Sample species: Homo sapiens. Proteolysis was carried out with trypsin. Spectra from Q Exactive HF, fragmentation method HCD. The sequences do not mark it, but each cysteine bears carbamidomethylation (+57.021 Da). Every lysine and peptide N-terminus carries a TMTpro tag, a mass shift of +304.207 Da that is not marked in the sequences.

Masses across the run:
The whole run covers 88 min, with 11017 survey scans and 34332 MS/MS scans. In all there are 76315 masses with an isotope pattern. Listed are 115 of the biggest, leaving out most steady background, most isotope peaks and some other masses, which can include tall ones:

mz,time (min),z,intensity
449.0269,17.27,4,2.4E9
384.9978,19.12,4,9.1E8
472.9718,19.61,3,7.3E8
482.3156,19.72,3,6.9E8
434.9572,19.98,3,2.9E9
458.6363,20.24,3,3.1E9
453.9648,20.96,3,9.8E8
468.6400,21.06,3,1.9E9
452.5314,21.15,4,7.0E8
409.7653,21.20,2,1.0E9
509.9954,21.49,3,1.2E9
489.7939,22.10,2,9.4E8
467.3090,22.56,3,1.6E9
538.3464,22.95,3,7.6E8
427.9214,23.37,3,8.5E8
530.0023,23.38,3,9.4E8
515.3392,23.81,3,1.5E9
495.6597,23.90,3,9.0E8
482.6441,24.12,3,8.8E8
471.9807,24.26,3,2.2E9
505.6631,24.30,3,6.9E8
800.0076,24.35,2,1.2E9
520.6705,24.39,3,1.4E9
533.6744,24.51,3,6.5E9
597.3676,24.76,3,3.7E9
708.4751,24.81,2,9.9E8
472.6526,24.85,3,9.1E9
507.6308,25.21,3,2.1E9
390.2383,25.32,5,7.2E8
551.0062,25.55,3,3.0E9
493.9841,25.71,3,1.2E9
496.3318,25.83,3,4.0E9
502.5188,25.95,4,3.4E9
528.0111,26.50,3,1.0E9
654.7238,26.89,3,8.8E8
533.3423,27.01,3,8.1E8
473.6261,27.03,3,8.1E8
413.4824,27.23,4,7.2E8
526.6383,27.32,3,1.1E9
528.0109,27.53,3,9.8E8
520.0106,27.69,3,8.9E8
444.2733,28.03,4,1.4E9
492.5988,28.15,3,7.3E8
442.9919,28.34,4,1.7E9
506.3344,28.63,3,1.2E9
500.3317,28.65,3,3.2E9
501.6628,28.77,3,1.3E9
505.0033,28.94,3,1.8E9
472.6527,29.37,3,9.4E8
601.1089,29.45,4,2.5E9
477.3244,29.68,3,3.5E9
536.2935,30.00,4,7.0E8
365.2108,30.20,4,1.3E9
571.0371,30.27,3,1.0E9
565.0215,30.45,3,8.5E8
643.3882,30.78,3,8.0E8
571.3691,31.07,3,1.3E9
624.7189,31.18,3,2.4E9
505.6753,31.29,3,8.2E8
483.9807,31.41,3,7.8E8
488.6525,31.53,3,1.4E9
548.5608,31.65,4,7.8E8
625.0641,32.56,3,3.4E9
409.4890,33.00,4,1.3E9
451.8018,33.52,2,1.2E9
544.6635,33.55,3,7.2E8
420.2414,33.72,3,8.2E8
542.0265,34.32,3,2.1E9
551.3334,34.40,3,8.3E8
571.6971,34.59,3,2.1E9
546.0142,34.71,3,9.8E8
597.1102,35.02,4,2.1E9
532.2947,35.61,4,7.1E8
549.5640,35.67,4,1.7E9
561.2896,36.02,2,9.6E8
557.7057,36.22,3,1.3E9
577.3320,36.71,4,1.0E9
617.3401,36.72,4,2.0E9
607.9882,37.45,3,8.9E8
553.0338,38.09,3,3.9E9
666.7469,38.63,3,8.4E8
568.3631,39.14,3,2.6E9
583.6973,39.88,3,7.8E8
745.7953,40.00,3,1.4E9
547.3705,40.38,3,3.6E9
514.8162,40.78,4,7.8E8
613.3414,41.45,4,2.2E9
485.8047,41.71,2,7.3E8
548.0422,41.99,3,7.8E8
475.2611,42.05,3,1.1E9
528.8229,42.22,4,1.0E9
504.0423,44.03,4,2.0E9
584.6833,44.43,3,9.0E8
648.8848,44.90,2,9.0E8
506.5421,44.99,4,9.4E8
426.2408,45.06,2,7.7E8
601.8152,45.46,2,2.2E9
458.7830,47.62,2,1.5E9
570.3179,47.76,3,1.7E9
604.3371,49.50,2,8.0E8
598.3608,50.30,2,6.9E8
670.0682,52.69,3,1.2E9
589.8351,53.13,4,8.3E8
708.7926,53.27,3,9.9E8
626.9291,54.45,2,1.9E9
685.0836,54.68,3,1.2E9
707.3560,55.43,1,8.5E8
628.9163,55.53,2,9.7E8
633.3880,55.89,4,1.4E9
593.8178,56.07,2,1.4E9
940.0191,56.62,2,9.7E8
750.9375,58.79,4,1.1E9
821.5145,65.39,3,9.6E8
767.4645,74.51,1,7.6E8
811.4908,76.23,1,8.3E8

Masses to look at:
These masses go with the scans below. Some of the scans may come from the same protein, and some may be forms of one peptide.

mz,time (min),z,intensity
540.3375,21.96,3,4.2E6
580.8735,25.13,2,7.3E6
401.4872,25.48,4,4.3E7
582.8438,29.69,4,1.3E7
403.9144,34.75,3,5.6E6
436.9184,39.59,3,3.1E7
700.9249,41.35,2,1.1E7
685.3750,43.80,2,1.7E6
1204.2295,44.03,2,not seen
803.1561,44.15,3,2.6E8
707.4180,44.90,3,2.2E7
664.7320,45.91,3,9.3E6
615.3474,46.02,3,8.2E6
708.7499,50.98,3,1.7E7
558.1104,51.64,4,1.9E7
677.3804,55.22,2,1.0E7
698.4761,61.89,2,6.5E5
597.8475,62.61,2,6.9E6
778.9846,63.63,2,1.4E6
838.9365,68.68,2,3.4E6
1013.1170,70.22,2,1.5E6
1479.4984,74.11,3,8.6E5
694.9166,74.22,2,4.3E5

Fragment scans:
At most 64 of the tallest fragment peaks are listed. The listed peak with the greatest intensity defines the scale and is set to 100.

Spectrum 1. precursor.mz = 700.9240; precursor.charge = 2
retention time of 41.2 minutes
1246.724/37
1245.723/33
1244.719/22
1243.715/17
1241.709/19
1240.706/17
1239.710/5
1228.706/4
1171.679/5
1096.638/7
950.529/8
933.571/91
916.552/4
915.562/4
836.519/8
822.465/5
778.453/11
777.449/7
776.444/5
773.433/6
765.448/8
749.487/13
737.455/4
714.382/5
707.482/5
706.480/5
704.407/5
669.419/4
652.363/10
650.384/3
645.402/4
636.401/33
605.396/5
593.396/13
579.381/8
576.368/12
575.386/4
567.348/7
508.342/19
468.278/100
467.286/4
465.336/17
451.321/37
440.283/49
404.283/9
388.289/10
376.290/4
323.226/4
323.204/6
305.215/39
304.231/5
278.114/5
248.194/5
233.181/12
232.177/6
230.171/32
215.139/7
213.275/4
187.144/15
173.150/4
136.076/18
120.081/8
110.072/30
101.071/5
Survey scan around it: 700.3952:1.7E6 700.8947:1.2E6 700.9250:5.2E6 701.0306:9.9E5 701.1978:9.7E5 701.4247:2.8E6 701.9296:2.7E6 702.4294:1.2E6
Annotated peaks:
Q immonium 101.071
Y immonium 136.076
cleaved tag 305.215
a1 440.283
y1 451.321
y6 2+ 467.286
b1 468.278
y2 579.381
y3 636.401
b3 652.363
a4 737.455
y4 749.487
b4 765.448
b5 822.465
y5 836.519
y6-H2O 915.562
y6-NH3 916.552
y6 933.571
b6 950.529
Suggested sequence: YPSLGQK
Estimated probability: 0.99
From: Alpha-endosulfine (ENSA, O43768)

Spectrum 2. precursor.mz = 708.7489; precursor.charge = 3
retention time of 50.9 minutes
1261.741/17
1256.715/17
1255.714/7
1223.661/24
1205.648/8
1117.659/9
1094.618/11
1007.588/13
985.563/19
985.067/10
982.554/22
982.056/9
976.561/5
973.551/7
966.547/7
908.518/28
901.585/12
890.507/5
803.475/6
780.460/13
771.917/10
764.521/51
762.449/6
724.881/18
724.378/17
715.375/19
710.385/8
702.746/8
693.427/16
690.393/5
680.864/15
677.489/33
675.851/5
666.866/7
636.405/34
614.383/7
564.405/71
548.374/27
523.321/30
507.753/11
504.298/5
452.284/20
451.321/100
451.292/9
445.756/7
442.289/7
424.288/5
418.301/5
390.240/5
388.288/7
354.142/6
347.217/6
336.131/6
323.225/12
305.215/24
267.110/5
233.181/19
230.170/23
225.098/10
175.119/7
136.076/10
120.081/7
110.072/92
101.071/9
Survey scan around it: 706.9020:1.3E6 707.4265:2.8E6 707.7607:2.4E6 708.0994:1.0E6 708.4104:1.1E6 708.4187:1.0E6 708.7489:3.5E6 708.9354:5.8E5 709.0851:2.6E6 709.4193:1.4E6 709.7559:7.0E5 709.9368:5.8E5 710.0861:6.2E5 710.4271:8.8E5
Annotated peaks:
Q immonium 101.071
H immonium 110.072
F immonium 120.081
internal-HS 225.098
internal-EH 267.110
cleaved tag 305.215
internal-SEH-H2O 336.131
internal-SEH 354.142
a1 424.288
y5-H2O 2+ 442.289
y5 2+ 451.292
y1 451.321
b1 452.284
b2 523.321
y2 564.405
b3 636.405
y3 677.489
b10 2+ 680.864
b4 693.427
precursor-H2O 3+ 702.746
b11-H2O 2+ 715.375
b11 2+ 724.378
b11 2+ M+1 724.881
b5-H2O 762.449
y4 764.521
b12-H2O 2+ 771.917
b5 780.460
b6-H2O 890.507
y5 901.585
b6 908.518
b7 1007.588
b8 1094.618
y7 1117.659
b9-H2O 1205.648
b9 1223.661
Suggested sequence: FAIGSQVSEHSIIK
Estimated probability: 0.99
From: DNA replication licensing factor MCM5 (MCM5, P33992)

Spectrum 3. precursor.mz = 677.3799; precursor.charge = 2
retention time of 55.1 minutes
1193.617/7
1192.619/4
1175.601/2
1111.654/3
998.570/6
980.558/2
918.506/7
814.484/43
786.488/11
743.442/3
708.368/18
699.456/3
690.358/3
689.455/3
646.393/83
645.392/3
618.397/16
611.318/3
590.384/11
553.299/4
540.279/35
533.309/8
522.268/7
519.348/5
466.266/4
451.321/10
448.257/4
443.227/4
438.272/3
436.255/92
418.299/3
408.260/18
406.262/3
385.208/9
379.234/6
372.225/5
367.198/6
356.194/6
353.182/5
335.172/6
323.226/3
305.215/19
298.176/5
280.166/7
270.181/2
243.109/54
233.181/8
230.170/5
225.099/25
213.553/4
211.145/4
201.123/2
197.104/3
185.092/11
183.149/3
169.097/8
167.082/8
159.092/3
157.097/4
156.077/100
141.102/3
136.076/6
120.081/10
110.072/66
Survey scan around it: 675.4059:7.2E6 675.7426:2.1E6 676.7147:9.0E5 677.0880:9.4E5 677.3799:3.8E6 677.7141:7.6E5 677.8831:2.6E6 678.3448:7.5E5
Annotated peaks:
H immonium 110.072
internal-PA-CO 141.102
y1 156.077
internal-PS-CO 157.097
internal-PS-H2O 167.082
internal-PA 169.097
internal-PL-CO 183.149
internal-PS 185.092
internal-SL 201.123
internal-PL 211.145
y2-H2O 225.099
y2 243.109
internal-PSL-H2O 280.166
internal-PSL 298.176
cleaved tag 305.215
internal-PAPS 353.182
y3 356.194
internal-PLPA 379.234
internal-PSLS 385.208
a1 408.260
b1 436.255
y4 443.227
internal-PAPSL 466.266
y5-H2O 522.268
b2 533.309
y5 540.279
internal-PAPSLS 553.299
y6 611.318
a3 618.397
b3 646.393
y7-H2O 690.358
y7 708.368
b4 743.442
a5 786.488
b5 814.484
y9 918.506
b7-H2O 980.558
b7 998.570
b8 1111.654
Suggested sequence: MPLPAPSLSH
Estimated probability: 0.99
From: YLP motif-containing protein 1 (YLPM1, P49750)

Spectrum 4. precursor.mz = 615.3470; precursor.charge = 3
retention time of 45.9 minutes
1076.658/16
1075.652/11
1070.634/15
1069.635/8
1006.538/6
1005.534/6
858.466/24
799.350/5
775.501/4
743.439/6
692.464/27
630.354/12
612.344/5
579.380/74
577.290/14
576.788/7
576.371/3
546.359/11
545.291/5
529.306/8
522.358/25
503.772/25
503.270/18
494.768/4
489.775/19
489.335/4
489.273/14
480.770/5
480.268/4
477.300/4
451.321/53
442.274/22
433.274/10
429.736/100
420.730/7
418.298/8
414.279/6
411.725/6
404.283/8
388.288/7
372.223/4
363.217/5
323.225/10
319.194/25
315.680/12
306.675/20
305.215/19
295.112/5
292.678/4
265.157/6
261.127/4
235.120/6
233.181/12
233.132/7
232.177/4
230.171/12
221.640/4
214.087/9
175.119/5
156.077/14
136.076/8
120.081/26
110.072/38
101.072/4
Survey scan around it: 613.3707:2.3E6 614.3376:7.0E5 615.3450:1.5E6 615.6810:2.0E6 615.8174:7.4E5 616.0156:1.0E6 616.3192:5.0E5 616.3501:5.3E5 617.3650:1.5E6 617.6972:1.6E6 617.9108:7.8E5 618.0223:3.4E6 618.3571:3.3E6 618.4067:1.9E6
Annotated peaks:
H immonium 110.072
F immonium 120.081
b1 2+ 221.640
internal-M[Oxidation]L-CO 233.132
internal-M[Oxidation]L 261.127
b2 2+ 265.157
internal-FM[Oxidation] 295.112
cleaved tag 305.215
b3-H2O 2+ 306.675
b3 2+ 315.680
b4-H2O 2+ 363.217
b4 2+ 372.223
a1 414.279
b5-H2O 2+ 420.730
b5 2+ 429.736
b1 442.274
y1 451.321
b6 2+ 503.270
y2 522.358
b2 529.306
b7 2+ 576.788
y3 579.380
b3-H2O 612.344
b3 630.354
y4 692.464
b4 743.439
y5-CH4SO 775.501
b5 858.466
b6 1005.534
b6 M+1 1006.538
Suggested sequence: HSTLDFM[Oxidation]LGAK
Estimated probability: 0.99
From: Spermine synthase (SMS, P52788)

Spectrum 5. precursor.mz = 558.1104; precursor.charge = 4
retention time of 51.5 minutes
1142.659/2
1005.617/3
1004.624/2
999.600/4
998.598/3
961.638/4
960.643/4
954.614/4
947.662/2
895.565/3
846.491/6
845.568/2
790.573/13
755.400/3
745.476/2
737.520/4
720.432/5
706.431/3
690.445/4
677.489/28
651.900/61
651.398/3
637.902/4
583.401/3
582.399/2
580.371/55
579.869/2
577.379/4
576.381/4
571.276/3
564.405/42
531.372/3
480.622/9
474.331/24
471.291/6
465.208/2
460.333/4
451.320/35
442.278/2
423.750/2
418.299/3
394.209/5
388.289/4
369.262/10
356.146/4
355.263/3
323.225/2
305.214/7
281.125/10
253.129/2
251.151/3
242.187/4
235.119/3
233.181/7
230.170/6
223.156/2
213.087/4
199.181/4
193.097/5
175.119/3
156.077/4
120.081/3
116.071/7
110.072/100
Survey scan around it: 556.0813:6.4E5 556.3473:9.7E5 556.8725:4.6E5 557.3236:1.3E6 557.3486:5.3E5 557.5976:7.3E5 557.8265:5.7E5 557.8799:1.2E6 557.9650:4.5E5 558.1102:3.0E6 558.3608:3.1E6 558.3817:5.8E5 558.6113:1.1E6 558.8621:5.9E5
Annotated peaks:
H immonium 110.072
internal-PD 213.087
internal-HL-CO 223.156
internal-HL 251.151
internal-E[Methyl]H-CO 253.129
internal-E[Methyl]H 281.125
cleaved tag 305.214
internal-PDE[Methyl] 356.146
b1 2+ 369.262
internal-E[Methyl]HL 394.209
y1 451.320
b3 2+ 474.331
b7 3+ 480.622
y2 564.405
b5 2+ 580.371
b6 2+ 651.900
y3 677.489
b7 2+ 720.432
b1 737.520
y4 790.573
b3 947.662
Suggested sequence: KPIPDE[Methyl]HLILK
Estimated probability: 0.85
From: Protein transport protein Sec31A (SEC31A, O94979)

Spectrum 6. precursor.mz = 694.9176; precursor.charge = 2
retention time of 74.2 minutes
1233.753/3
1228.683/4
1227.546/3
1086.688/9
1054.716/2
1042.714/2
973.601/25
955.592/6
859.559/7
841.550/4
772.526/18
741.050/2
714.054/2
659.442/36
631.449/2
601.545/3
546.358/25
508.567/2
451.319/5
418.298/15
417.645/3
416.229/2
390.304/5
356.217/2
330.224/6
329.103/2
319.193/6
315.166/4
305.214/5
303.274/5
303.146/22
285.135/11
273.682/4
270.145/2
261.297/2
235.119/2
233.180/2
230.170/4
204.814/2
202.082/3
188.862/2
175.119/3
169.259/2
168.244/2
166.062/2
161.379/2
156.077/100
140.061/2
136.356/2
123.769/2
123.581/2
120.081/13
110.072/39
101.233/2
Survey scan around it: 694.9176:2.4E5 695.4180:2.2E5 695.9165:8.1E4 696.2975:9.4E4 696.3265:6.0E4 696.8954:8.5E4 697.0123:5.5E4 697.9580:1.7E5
Annotated peaks:
H immonium 110.072
F immonium 120.081
y1 156.077
internal-SN 202.082
y2-H2O 285.135
y2 303.146
cleaved tag 305.214
internal-LSN 315.166
a1 390.304
y3 416.229
b1 418.298
b2 546.358
a3 631.449
b3 659.442
b4 772.526
b5-H2O 841.550
b5 859.559
b6-H2O 955.592
b6 973.601
b7 1086.688
b8 1233.753
Suggested sequence: LQLLSNLFH
Estimated probability: 0.99
From: Eukaryotic translation initiation factor 3 subunit M (EIF3M, Q7L2H7)

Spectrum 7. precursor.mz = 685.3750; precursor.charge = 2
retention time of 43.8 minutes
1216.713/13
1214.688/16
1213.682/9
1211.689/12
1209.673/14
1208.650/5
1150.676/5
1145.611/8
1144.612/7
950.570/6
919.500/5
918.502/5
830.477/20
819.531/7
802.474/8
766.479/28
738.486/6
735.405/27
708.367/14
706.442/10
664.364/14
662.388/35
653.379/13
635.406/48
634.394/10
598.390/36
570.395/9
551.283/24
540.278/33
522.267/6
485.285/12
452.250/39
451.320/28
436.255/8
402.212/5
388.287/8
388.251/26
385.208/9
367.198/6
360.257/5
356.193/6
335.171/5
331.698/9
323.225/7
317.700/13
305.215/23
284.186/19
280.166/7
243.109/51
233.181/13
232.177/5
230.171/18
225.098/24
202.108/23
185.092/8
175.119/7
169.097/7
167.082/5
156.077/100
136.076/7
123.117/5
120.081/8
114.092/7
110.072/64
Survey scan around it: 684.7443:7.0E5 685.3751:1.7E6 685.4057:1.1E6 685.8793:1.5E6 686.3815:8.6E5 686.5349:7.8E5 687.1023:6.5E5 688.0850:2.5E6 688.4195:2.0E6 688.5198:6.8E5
Relative to scan 3, the neutral mass is about 15.99 Da heavier. Shared peaks include scan 3's y1, y2, y3, y5, y7 and y9. Shifted by that mass: scan 3's b1 to 452.250, b3 to 662.388, b5 to 830.477.
Annotated peaks:
H immonium 110.072
y1 156.077
internal-PS-H2O 167.082
internal-PA 169.097
internal-PS 185.092
y2-H2O 225.098
y2 243.109
cleaved tag 305.215
y3 356.193
internal-PSLS 385.208
b1 452.250
y5-H2O 522.267
y5 540.278
b3-CH4SO 598.390
a3 634.394
precursor-CH4SO 2+ 653.379
b3 662.388
y7 708.367
b5-CH4SO 766.479
b5 830.477
y9 918.502
y9 M+1 919.500
b7-CH4SO 950.570
b9-CH4SO 1150.676
b9 1214.688
Suggested sequence: M[Oxidation]PLPAPSLSH
Estimated probability: 0.90
From: YLP motif-containing protein 1 (YLPM1, P49750)

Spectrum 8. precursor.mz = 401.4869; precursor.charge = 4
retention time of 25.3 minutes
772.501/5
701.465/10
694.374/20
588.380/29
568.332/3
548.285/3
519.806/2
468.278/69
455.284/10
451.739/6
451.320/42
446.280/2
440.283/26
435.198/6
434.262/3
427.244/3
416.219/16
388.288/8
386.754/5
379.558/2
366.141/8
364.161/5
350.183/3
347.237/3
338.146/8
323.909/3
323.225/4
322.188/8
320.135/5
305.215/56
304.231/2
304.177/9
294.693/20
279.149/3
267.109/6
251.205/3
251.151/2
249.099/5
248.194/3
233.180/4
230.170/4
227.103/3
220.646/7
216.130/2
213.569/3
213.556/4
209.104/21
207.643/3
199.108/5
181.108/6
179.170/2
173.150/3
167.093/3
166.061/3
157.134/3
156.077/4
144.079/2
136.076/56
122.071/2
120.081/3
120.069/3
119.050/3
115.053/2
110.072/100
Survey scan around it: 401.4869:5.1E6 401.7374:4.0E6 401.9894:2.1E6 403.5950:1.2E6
Annotated peaks:
H immonium 110.072
Y immonium 136.076
internal-HA-CO 181.108
internal-PE-CO 199.108
internal-HA 209.104
internal-PE 227.103
internal-EH-H2O 249.099
internal-IH 251.151
internal-EH 267.109
y2 2+ 294.693
cleaved tag 305.215
internal-EHA-H2O 320.135
internal-HAI 322.188
internal-EHA 338.146
internal-PEH 364.161
y4 2+ 386.754
b4 2+ 416.219
internal-PEHA 435.198
a1 440.283
y1 451.320
b5 2+ 451.739
y5 2+ 455.284
b1 468.278
y6 2+ 519.806
internal-PEHAI 548.285
y7 2+ 568.332
y2 588.380
b3 694.374
y3 701.465
y4 772.501
Suggested sequence: YPEHAIHK
Estimated probability: 0.99
From: DNA replication licensing factor MCM5 (MCM5, P33992)

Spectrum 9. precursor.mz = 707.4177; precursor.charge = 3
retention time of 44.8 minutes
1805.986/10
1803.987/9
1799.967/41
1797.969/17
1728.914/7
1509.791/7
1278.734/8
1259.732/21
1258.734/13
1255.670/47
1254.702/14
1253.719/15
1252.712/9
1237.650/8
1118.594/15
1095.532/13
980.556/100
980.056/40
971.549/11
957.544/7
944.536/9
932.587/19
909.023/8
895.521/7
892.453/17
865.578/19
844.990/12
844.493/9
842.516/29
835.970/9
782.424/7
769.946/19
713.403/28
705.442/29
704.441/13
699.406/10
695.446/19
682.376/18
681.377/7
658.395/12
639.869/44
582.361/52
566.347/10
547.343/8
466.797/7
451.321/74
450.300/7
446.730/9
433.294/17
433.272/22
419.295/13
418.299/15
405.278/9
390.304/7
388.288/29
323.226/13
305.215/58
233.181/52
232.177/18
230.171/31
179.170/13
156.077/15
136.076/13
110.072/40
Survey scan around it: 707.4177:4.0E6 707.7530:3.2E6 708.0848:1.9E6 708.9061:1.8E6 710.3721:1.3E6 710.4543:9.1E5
Annotated peaks:
cleaved tag 305.215
a1 405.278
b1 433.272
b2 2+ 433.294
y1 451.321
y2 582.361
b7 2+ 639.869
y3 695.446
b8 2+ 713.403
b9 2+ 769.946
y10-NH3 2+ 835.970
y4 842.516
y10 2+ 844.493
y10 2+ M+1 844.990
b2 865.578
y5 957.544
y9-H2O 1237.650
y9 1255.670
b7 1278.734
Suggested sequence: QKPGGSDFLMK
Estimated probability: 0.99
From: Alpha-endosulfine (ENSA, O43768)

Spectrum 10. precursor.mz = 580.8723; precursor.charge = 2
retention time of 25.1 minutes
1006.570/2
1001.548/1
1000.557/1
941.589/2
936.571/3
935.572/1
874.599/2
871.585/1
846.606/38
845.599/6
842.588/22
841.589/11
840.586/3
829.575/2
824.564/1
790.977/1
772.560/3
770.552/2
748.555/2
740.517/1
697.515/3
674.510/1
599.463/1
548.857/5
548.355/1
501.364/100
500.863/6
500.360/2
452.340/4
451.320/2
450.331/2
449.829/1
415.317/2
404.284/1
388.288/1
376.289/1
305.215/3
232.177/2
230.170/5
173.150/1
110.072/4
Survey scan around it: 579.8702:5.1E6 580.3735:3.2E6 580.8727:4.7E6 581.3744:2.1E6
Annotated peaks: nothing assigned
Suggested sequence: no confident match

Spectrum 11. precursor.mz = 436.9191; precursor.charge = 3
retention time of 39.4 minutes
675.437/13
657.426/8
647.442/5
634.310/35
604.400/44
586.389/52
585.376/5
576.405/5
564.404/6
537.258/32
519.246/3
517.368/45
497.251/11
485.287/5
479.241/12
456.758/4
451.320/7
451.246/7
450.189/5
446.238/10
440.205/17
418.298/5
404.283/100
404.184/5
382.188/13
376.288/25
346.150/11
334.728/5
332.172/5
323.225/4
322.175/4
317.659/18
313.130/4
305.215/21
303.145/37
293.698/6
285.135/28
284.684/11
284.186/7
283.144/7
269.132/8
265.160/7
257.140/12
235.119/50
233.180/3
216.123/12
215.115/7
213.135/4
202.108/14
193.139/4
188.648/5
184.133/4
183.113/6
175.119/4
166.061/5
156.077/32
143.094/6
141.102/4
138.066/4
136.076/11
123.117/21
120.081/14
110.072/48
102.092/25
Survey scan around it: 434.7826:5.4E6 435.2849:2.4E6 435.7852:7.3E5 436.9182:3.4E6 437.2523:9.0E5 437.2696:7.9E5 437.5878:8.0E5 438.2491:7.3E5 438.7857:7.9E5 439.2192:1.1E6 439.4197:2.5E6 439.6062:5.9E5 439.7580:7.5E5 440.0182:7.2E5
Annotated peaks:
H immonium 110.072
F immonium 120.081
y1-H2O 138.066
y1 156.077
internal-PH 235.119
y4 2+ 269.132
y2-H2O 285.135
y2 303.145
cleaved tag 305.215
y5 2+ 317.659
internal-PPH 332.172
a1 376.288
internal-PHF 382.188
b1 404.283
y3 440.205
internal-PPHF 479.241
b2 517.368
y4-H2O 519.246
y4 537.258
a3 576.405
b3-H2O 586.389
b3 604.400
y5 634.310
a4 647.442
b4-H2O 657.426
b4 675.437
Suggested sequence: VLSAPPHFH
Estimated probability: 0.99
From: Elongation factor 1-gamma (EEF1G, P26641)

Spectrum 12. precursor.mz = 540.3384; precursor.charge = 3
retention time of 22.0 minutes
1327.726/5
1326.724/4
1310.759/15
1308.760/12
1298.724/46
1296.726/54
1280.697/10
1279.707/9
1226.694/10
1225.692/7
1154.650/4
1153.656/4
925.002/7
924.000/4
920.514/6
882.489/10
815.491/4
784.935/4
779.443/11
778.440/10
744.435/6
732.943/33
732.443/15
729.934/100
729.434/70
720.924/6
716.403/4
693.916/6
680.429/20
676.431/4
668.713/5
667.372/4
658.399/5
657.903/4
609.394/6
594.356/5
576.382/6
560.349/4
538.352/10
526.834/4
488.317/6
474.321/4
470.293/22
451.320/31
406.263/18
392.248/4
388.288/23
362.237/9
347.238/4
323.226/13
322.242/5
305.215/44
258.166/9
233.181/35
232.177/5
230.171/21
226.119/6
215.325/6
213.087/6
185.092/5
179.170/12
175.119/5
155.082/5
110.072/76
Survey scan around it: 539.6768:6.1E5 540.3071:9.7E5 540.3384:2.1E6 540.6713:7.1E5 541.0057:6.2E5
Annotated peaks:
cleaved tag 305.215
y1 451.320
b3 2+ 470.293
y2 538.352
y3 609.394
y4 680.429
y6 882.489
Suggested sequence: KSDAASK
Estimated probability: 0.85
From: Eukaryotic translation initiation factor 3 subunit M (EIF3M, Q7L2H7)

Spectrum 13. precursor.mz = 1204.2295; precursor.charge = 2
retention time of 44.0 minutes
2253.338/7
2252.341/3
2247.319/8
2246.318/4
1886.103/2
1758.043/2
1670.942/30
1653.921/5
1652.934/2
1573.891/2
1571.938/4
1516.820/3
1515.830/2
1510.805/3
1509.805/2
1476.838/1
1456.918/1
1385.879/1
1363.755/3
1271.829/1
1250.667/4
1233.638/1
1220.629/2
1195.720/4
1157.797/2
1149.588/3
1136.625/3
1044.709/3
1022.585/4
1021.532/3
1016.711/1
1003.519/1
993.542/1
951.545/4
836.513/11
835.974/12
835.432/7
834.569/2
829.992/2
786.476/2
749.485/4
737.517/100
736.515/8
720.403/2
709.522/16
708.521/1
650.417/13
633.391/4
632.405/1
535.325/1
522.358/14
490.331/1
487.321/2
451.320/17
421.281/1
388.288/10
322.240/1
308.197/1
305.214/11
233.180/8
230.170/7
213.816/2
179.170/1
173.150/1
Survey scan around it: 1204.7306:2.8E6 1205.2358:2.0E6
Annotated peaks:
cleaved tag 305.214
internal-PPL 308.197
internal-PPLL 421.281
y1 451.320
y2 522.358
internal-PPLLN 535.325
y3-H2O 632.405
y3-NH3 633.391
y3 650.417
a1 709.522
b1 737.517
y4 749.485
b9 2+ 786.476
b10 2+ 829.992
b2 834.569
y13 2+ 835.974
y5 836.513
y6 951.545
a4 1016.711
y7 1022.585
b4 1044.709
y8 1136.625
b5 1157.797
precursor-NH3 2+ 1195.720
y9-NH3 1233.638
y9 1250.667
b6 1271.829
y10 1363.755
b7 1385.879
b8 1456.918
y11 1476.838
b9 1571.938
y12 1573.891
y13-H2O 1652.934
y13-NH3 1653.921
y13 1670.942
b11 1758.043
b12 1886.103
Suggested sequence: KPPLLNNADSVQAK
Estimated probability: 0.99
From: Poly [ADP-ribose] polymerase 1 (PARP1, P09874)

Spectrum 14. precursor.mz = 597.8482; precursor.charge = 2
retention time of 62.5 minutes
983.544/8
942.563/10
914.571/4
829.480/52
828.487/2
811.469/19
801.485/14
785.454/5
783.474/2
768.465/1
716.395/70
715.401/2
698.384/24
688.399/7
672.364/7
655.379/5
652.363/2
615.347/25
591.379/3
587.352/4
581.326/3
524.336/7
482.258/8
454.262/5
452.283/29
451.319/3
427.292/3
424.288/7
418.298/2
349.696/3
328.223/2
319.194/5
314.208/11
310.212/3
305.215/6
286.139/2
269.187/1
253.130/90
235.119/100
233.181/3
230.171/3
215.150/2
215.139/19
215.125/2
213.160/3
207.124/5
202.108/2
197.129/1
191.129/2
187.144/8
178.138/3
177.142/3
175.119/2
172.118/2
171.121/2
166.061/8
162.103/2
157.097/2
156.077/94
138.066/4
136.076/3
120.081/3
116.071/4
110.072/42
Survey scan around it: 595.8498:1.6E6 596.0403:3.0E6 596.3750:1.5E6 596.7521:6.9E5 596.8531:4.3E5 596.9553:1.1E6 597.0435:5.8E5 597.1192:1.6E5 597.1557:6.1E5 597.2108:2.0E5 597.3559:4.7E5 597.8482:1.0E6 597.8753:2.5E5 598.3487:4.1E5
Annotated peaks:
H immonium 110.072
F immonium 120.081
Y immonium 136.076
y1-H2O 138.066
y1 156.077
internal-TL-CO 187.144
internal-TL-H2O 197.129
internal-TL 215.139
y2-H2O 235.119
y2 253.130
cleaved tag 305.215
internal-TLI-H2O 310.212
internal-TLI 328.223
a1 424.288
b1 452.283
a2 587.352
b2 615.347
a3 688.399
b3-H2O 698.384
b3 716.395
a4 801.485
b4-H2O 811.469
b4 829.480
a5 914.571
b5 942.563
Suggested sequence: FYTLIPH
Estimated probability: 0.99
From: Poly [ADP-ribose] polymerase 1 (PARP1, P09874)

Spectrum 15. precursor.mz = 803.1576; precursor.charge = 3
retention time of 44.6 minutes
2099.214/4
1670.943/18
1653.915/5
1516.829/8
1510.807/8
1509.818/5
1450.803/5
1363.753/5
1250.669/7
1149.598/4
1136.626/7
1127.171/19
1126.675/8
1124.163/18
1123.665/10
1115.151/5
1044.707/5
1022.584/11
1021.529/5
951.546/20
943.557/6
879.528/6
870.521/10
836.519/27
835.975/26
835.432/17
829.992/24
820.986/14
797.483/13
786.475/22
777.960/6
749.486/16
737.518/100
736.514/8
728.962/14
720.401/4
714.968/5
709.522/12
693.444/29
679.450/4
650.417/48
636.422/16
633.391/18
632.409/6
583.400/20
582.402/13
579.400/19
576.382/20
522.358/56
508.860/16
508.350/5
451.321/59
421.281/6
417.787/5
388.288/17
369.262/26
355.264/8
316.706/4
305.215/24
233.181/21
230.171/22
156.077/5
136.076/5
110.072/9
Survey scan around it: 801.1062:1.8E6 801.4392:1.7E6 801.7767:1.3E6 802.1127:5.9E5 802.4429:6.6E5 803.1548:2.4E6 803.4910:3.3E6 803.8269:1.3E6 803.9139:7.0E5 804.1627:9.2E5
Same neutral mass as scan 13, in a different charge state. Shared peaks include that scan's y5, y6, y7, y8, y9, y10, y13 and y13 2+.
Annotated peaks:
cleaved tag 305.215
b1 2+ 369.262
b2 2+ 417.787
internal-PPLL 421.281
y1 451.321
y2 522.358
b5 2+ 579.400
y3-H2O 632.409
y3-NH3 633.391
b6 2+ 636.422
y3 650.417
b7 2+ 693.444
a1 709.522
b8 2+ 728.962
b1 737.518
y4 749.486
b9-NH3 2+ 777.960
b9 2+ 786.475
precursor-NH3 3+ 797.483
b10-H2O 2+ 820.986
b10 2+ 829.992
y13 2+ 835.975
y5 836.519
b11-H2O 2+ 870.521
b11 2+ 879.528
b12 2+ 943.557
y6 951.546
y7 1022.584
b4 1044.707
y8 1136.626
y9 1250.669
y10 1363.753
y13-NH3 1653.915
y13 1670.943
Suggested sequence: KPPLLNNADSVQAK
Estimated probability: 0.99
From: Poly [ADP-ribose] polymerase 1 (PARP1, P09874)

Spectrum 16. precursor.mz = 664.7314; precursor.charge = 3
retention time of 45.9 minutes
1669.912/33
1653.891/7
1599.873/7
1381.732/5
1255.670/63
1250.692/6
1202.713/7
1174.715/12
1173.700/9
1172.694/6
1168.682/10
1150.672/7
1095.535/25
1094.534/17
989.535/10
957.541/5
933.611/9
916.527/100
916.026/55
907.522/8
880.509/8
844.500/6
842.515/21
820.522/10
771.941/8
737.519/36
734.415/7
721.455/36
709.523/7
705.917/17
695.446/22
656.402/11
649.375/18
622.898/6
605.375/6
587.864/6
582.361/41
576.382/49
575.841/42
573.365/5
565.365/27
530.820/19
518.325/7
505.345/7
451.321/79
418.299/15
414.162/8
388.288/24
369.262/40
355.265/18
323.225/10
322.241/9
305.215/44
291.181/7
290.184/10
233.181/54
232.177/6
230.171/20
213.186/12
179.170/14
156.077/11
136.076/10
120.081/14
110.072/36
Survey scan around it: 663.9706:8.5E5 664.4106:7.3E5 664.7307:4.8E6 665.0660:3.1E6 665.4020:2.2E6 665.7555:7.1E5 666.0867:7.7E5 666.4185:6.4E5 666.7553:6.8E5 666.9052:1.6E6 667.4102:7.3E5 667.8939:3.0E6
Relative to scan 9, this peptide measures about 128.06 Da lighter. Shared peaks include that scan's y1, y2, y3, y4, y5 and y9. Moved by the same mass, divided by the ion's charge: scan 9's b2 to 737.519 (b1 here), b2 2+ to 369.262 (b1 2+ here), b7 to 1150.672 (b6 here), b7 2+ to 575.841 (b6 2+ here), b8 2+ to 649.375 (b7 2+ here).
Annotated peaks:
F immonium 120.081
cleaved tag 305.215
b1 2+ 369.262
internal-PGGSD 414.162
y1 451.321
b5 2+ 518.325
b6 2+ 575.841
y2 582.361
b7 2+ 649.375
y3 695.446
b8 2+ 705.917
a1 709.523
b1 737.519
y4 842.515
y5 957.541
b6 1150.672
y9 1255.670
Suggested sequence: KPGGSDFLMK
Estimated probability: 0.99
From: Alpha-endosulfine (ENSA, O43768)

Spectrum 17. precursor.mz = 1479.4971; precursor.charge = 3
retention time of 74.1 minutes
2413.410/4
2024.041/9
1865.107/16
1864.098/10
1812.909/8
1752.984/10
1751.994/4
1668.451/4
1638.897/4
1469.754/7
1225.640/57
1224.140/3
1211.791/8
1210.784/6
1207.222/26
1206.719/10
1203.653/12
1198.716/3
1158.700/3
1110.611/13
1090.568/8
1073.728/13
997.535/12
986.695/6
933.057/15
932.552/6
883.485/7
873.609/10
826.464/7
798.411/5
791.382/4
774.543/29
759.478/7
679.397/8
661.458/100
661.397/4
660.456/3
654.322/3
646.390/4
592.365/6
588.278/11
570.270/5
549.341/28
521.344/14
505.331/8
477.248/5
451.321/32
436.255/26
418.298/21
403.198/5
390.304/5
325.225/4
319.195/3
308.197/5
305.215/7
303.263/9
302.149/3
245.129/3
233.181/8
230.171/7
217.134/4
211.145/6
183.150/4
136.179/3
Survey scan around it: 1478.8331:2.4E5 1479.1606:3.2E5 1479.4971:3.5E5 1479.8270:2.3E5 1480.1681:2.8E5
Annotated peaks:
internal-PL-CO 183.150
internal-PL 211.145
internal-PF-CO 217.134
internal-PF 245.129
internal-PFG 302.149
cleaved tag 305.215
internal-PLP 308.197
a1 390.304
internal-PFGT 403.198
b1 418.298
internal-QPLP 436.255
y1 451.321
b2 505.331
internal-PPLQI 549.341
internal-PFGTGQ 588.278
b3 592.365
internal-PLPPLQ 646.390
internal-PQQTAQ 654.322
y3 661.458
b4 679.397
y4 774.543
b5 826.464
y5 873.609
b6 883.485
y14 2+ 932.552
y14 2+ M+1 933.057
y6 986.695
b7 997.535
y7 1073.728
b8 1110.611
y19 2+ 1206.719
y19 2+ M+1 1207.222
y8 1210.784
y8 M+1 1211.791
b9 1225.640
b11 1469.754
b15 1812.909
y14 1864.098
y14 M+1 1865.107
Suggested sequence: LSSSFGNLDPFGTGQPLPPLQIPQQTAQHSIVLPLK at M+2
Estimated probability: 0.55
Could also be: LSSSFGNLDPFGTGQPLPPLQ[Deamidated]IPQQTAQHSIVLPLK at M+1, probability 0.25; LSSSFGNLDPFGTGQPLPPLQIPQ[Deamidated]QTAQHSIVLPLK at M+1, probability 0.05
Either deamidation, or the instrument picked a heavier isotope.
From: Protein transport protein Sec31A (SEC31A, O94979)

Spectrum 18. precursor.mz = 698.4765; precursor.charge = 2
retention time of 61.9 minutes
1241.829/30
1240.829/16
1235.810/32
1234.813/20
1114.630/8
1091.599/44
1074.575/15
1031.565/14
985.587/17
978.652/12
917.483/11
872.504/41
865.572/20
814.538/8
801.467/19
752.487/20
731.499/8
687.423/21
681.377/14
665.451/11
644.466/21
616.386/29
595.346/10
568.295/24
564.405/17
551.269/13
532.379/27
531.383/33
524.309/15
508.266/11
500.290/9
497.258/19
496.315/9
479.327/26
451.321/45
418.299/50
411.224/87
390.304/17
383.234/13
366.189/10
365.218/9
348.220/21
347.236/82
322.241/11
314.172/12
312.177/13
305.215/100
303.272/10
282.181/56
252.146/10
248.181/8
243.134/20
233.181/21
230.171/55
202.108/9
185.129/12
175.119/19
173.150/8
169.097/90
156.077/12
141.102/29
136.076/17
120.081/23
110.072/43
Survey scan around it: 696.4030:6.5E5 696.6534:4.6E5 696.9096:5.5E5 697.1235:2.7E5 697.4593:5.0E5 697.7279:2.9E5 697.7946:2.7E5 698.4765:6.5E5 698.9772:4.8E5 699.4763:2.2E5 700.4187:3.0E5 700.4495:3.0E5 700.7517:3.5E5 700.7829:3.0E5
Annotated peaks:
cleaved tag 305.215
a1 390.304
b1 418.299
y1 451.321
b2 531.383
y2 564.405
b3 644.466
y3 665.451
b4 731.499
y4 752.487
b5-H2O 814.538
y5 865.572
y6 978.652
Suggested sequence: LILSTLK
Estimated probability: 0.25
Could also be: LIISTLK, probability 0.25; LLISTLK, probability 0.25; ILLSTLK, probability 0.25
I/L variants: identical fragment masses.
From: Uridine-cytidine kinase-like 1 (UCKL1, Q9NWZ5) (or a close relative)

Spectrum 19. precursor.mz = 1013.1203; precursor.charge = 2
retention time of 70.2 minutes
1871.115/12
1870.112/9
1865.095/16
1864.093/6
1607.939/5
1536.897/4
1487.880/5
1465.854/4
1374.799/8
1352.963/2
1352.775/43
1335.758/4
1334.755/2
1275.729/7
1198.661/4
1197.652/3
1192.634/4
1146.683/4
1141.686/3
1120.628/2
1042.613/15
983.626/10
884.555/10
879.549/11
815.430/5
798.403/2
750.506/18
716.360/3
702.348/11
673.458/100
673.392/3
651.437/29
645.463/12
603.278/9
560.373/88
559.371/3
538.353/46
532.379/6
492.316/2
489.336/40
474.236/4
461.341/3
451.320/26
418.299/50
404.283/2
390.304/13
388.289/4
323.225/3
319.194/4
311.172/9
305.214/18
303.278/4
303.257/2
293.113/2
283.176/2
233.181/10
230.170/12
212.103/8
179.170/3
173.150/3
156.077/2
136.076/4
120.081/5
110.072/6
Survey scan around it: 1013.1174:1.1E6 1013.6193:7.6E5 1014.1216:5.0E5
Annotated peaks:
Y immonium 136.076
internal-PN 212.103
internal-YE 293.113
cleaved tag 305.214
internal-PNV 311.172
a1 390.304
b1 418.299
y1 451.320
a2 461.341
internal-PNVY 474.236
b2 489.336
a3 532.379
y2 538.353
b3 560.373
internal-PNVYE 603.278
a4 645.463
y3 651.437
b4 673.458
internal-PNVYEV 702.348
y4 750.506
y5 879.549
b6 884.555
b7 983.626
y6 1042.613
y7 1141.686
b8 1146.683
b9 1275.729
y9-H2O 1334.755
y9-NH3 1335.758
y9 1352.775
b10 1374.799
y10 1465.854
b11 1487.880
y11 1536.897
y12 1607.939
Suggested sequence: LAALPNVYEVISK
Estimated probability: 0.99
From: DNA replication licensing factor MCM5 (MCM5, P33992)

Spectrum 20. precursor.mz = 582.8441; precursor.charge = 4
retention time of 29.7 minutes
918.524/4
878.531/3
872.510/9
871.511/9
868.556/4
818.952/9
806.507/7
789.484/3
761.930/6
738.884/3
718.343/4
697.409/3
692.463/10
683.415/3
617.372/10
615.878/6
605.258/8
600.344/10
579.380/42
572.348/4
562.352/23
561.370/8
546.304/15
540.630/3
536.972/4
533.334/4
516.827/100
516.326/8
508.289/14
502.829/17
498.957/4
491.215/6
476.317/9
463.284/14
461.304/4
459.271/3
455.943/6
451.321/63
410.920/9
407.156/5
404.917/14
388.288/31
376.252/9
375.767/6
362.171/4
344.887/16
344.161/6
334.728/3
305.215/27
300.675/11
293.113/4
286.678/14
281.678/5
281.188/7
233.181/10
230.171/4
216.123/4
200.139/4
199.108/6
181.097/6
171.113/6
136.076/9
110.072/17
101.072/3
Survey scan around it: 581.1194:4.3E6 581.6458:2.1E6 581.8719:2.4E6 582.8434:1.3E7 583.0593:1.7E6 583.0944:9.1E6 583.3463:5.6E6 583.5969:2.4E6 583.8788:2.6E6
Annotated peaks:
Q immonium 101.072
H immonium 110.072
Y immonium 136.076
internal-PT-CO 171.113
internal-PT-H2O 181.097
internal-PT 199.108
y2-NH3 2+ 281.678
internal-YE 293.113
b3 2+ 300.675
cleaved tag 305.215
internal-PTY-H2O 344.161
b4 3+ 344.887
internal-PTY 362.171
b1 376.252
internal-YEN 407.156
b6 3+ 410.920
y1 451.321
y5-H2O 2+ 459.271
b2 463.284
internal-PTYE 491.215
b8 3+ 508.289
b4 2+ 516.827
b9 3+ 546.304
y2-H2O 561.370
y2-NH3 562.352
a3 572.348
y2 579.380
b3 600.344
internal-PTYEN 605.258
b6 2+ 615.878
y3 692.463
b7 2+ 697.409
internal-PTYENL 718.343
b8 2+ 761.930
y4-NH3 789.484
y4 806.507
b9 2+ 818.952
y5-NH3 918.524
Suggested sequence: ASHKPTYENLQK
Estimated probability: 0.99
From: ADP-ribose glycohydrolase OARD1 (OARD1, Q9Y530)

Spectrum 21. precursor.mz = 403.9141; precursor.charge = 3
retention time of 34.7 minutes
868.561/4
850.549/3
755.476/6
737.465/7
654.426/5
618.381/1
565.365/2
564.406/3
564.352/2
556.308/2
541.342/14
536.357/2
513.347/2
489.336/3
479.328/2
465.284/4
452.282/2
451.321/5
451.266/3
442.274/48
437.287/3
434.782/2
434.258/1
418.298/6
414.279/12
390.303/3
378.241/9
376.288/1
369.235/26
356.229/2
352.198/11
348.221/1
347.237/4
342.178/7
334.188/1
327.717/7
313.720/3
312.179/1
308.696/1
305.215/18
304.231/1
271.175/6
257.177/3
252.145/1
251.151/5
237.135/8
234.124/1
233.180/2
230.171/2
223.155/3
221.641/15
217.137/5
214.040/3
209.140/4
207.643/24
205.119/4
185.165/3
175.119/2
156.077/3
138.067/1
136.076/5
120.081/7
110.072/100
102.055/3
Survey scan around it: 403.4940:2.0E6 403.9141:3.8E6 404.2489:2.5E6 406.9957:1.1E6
Annotated peaks:
H immonium 110.072
y2 205.119
internal-HV-CO 209.140
b1 2+ 221.641
internal-LH-CO 223.155
internal-HV 237.135
internal-LH 251.151
b2 2+ 271.175
cleaved tag 305.215
b3 2+ 327.717
internal-TLH-H2O 334.188
y3 342.178
internal-TLH 352.198
b4-H2O 2+ 369.235
b4 2+ 378.241
a1 414.279
b5 2+ 434.782
b1 442.274
internal-TLHV 451.266
internal-ITLH 465.284
a2 513.347
b2 541.342
y5 556.308
b3 654.426
b4-H2O 737.465
b4 755.476
b5-H2O 850.549
b5 868.561
Suggested sequence: HVITLHVS
Estimated probability: 0.95
From: DNA replication licensing factor MCM5 (MCM5, P33992)

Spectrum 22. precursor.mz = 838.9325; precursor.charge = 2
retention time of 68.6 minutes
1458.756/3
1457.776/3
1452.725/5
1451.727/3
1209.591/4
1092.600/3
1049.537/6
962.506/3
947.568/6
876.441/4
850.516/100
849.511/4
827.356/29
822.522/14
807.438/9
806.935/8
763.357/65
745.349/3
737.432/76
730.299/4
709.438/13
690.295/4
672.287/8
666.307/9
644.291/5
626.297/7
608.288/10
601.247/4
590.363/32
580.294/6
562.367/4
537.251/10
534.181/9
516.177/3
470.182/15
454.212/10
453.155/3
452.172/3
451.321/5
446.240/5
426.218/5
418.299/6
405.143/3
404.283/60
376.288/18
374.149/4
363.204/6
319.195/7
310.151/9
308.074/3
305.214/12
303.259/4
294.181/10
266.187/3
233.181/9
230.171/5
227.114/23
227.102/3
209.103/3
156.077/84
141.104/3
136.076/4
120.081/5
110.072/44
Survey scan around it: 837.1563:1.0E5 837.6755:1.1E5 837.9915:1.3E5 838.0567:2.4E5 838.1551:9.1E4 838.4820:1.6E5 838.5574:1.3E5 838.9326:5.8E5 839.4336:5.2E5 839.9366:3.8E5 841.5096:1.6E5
Annotated peaks:
H immonium 110.072
F immonium 120.081
y1 156.077
y2-H2O 209.103
y2 227.114
internal-PPV 294.181
cleaved tag 305.214
internal-CM[Oxidation] 308.074
y3-CH4SO 310.151
y3 374.149
a1 376.288
b1 404.283
internal-PPVC 454.212
y4-CH4SO 470.182
y4 534.181
a2 562.367
b2 590.363
internal-PPVCM[Oxidation] 601.247
y6-CH4SO 666.307
internal-PPVCM[Oxidation]A 672.287
a3 709.438
y6 730.299
b3 737.432
y7-CH4SO 763.357
precursor-CH4SO 2+ 806.935
precursor-CH4SO 2+ M+1 807.438
a4 822.522
y7 827.356
b4 850.516
y8-CH4SO 876.441
b5 947.568
y10-CH4SO 1209.591
Suggested sequence: VWFLPPVCM[Oxidation]AH
Estimated probability: 0.99
From: Constitutive coactivator of PPAR-gamma-like protein 1 (FAM120A, Q9NZB2)

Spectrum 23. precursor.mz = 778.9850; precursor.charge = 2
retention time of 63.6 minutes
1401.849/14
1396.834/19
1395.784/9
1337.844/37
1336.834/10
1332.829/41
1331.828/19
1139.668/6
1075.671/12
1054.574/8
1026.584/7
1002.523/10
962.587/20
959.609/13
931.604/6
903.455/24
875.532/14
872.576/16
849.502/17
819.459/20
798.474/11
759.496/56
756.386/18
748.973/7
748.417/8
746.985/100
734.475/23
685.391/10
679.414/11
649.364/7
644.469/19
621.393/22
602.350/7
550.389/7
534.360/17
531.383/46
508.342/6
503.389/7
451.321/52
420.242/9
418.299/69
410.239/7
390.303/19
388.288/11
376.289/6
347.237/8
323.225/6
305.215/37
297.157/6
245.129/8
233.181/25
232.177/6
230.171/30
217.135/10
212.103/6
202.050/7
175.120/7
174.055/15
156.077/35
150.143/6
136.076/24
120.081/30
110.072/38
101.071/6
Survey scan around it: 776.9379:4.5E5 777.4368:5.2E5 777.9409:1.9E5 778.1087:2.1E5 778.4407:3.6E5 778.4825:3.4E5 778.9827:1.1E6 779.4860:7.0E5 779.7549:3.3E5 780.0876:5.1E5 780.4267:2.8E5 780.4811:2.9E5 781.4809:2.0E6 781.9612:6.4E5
Annotated peaks:
cleaved tag 305.215
a1 390.303
b1 418.299
y1 451.321
a2 503.389
b2 531.383
y2-CH4SO 534.360
y3-CH4SO 621.393
b3 644.469
y3 685.391
y4-CH4SO 734.475
precursor-CH4SO 2+ 746.985
b4 759.496
y4 798.474
y5-CH4SO 849.502
b5 872.576
b6 959.609
y6-CH4SO 962.587
y6 1026.584
y7-CH4SO 1075.671
y7 1139.668
Suggested sequence: LILDLSM[Oxidation]K
Estimated probability: 0.99
From: Spermine synthase (SMS, P52788)

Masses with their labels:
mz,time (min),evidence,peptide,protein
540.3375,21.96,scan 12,KSDAASK,EIF3M
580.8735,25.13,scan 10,no label,-
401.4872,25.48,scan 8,YPEHAIHK,MCM5
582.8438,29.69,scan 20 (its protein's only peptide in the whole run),ASHKPTYENLQK,OARD1 (rests on one peptide)
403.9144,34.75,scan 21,HVITLHVS,MCM5
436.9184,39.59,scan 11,VLSAPPHFH,EEF1G
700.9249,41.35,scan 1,YPSLGQK,ENSA
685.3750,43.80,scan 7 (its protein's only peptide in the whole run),M[Oxidation]PLPAPSLSH,YLPM1 (rests on one peptide)
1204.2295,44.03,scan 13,KPPLLNNADSVQAK,PARP1
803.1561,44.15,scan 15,KPPLLNNADSVQAK,PARP1
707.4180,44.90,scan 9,QKPGGSDFLMK,ENSA
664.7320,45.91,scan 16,KPGGSDFLMK,ENSA
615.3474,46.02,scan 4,HSTLDFM[Oxidation]LGAK,SMS
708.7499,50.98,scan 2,FAIGSQVSEHSIIK,MCM5
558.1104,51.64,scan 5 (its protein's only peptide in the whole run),KPIPDE[Methyl]HLILK,SEC31A (rests on one peptide)
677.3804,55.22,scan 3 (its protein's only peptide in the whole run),MPLPAPSLSH,YLPM1 (rests on one peptide)
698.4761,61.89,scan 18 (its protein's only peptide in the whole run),LILSTLK (I or L uncertain),UCKL1 (or a close relative) (rests on one peptide)
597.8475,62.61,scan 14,FYTLIPH,PARP1
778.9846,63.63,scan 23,LILDLSM[Oxidation]K,SMS
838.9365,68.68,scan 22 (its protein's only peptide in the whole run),VWFLPPVCM[Oxidation]AH,FAM120A (rests on one peptide)
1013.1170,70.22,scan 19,LAALPNVYEVISK,MCM5
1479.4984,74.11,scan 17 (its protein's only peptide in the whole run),LSSSFGNLDPFGTGQPLPPLQIPQQTAQHSIVLPLK at M+2 (uncertain),SEC31A (rests on one peptide)
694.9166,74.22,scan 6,LQLLSNLFH,EIF3M

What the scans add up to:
- Scans 1, 9 and 16: 3 peptides of Alpha-endosulfine (ENSA, O43768). These scans cover residues 41-56 of its 121 residues.
- Scans 2, 8, 19 and 21: 4 peptides of DNA replication licensing factor MCM5 (MCM5, P33992). These scans cover residues 325-337, 535-542, 683-696 and 703-710 of its 734 residues.
- Scans 4 and 23: 2 peptides of Spermine synthase (SMS, P52788). These scans cover residues 6-16 and 297-304 of its 366 residues.
- Scans 5 and 17: 2 peptides of Protein transport protein Sec31A (SEC31A, O94979). These scans cover residues 349-384 and 1110-1120 of its 1220 residues.
- Scans 6 and 12: 2 peptides of Eukaryotic translation initiation factor 3 subunit M (EIF3M, Q7L2H7). These scans cover residues 103-111 and 177-183 of its 374 residues.
- Scans 13, 14 and 15: 2 peptides of Poly [ADP-ribose] polymerase 1 (PARP1, P09874). These scans cover residues 736-742 and 748-761 of its 1014 residues.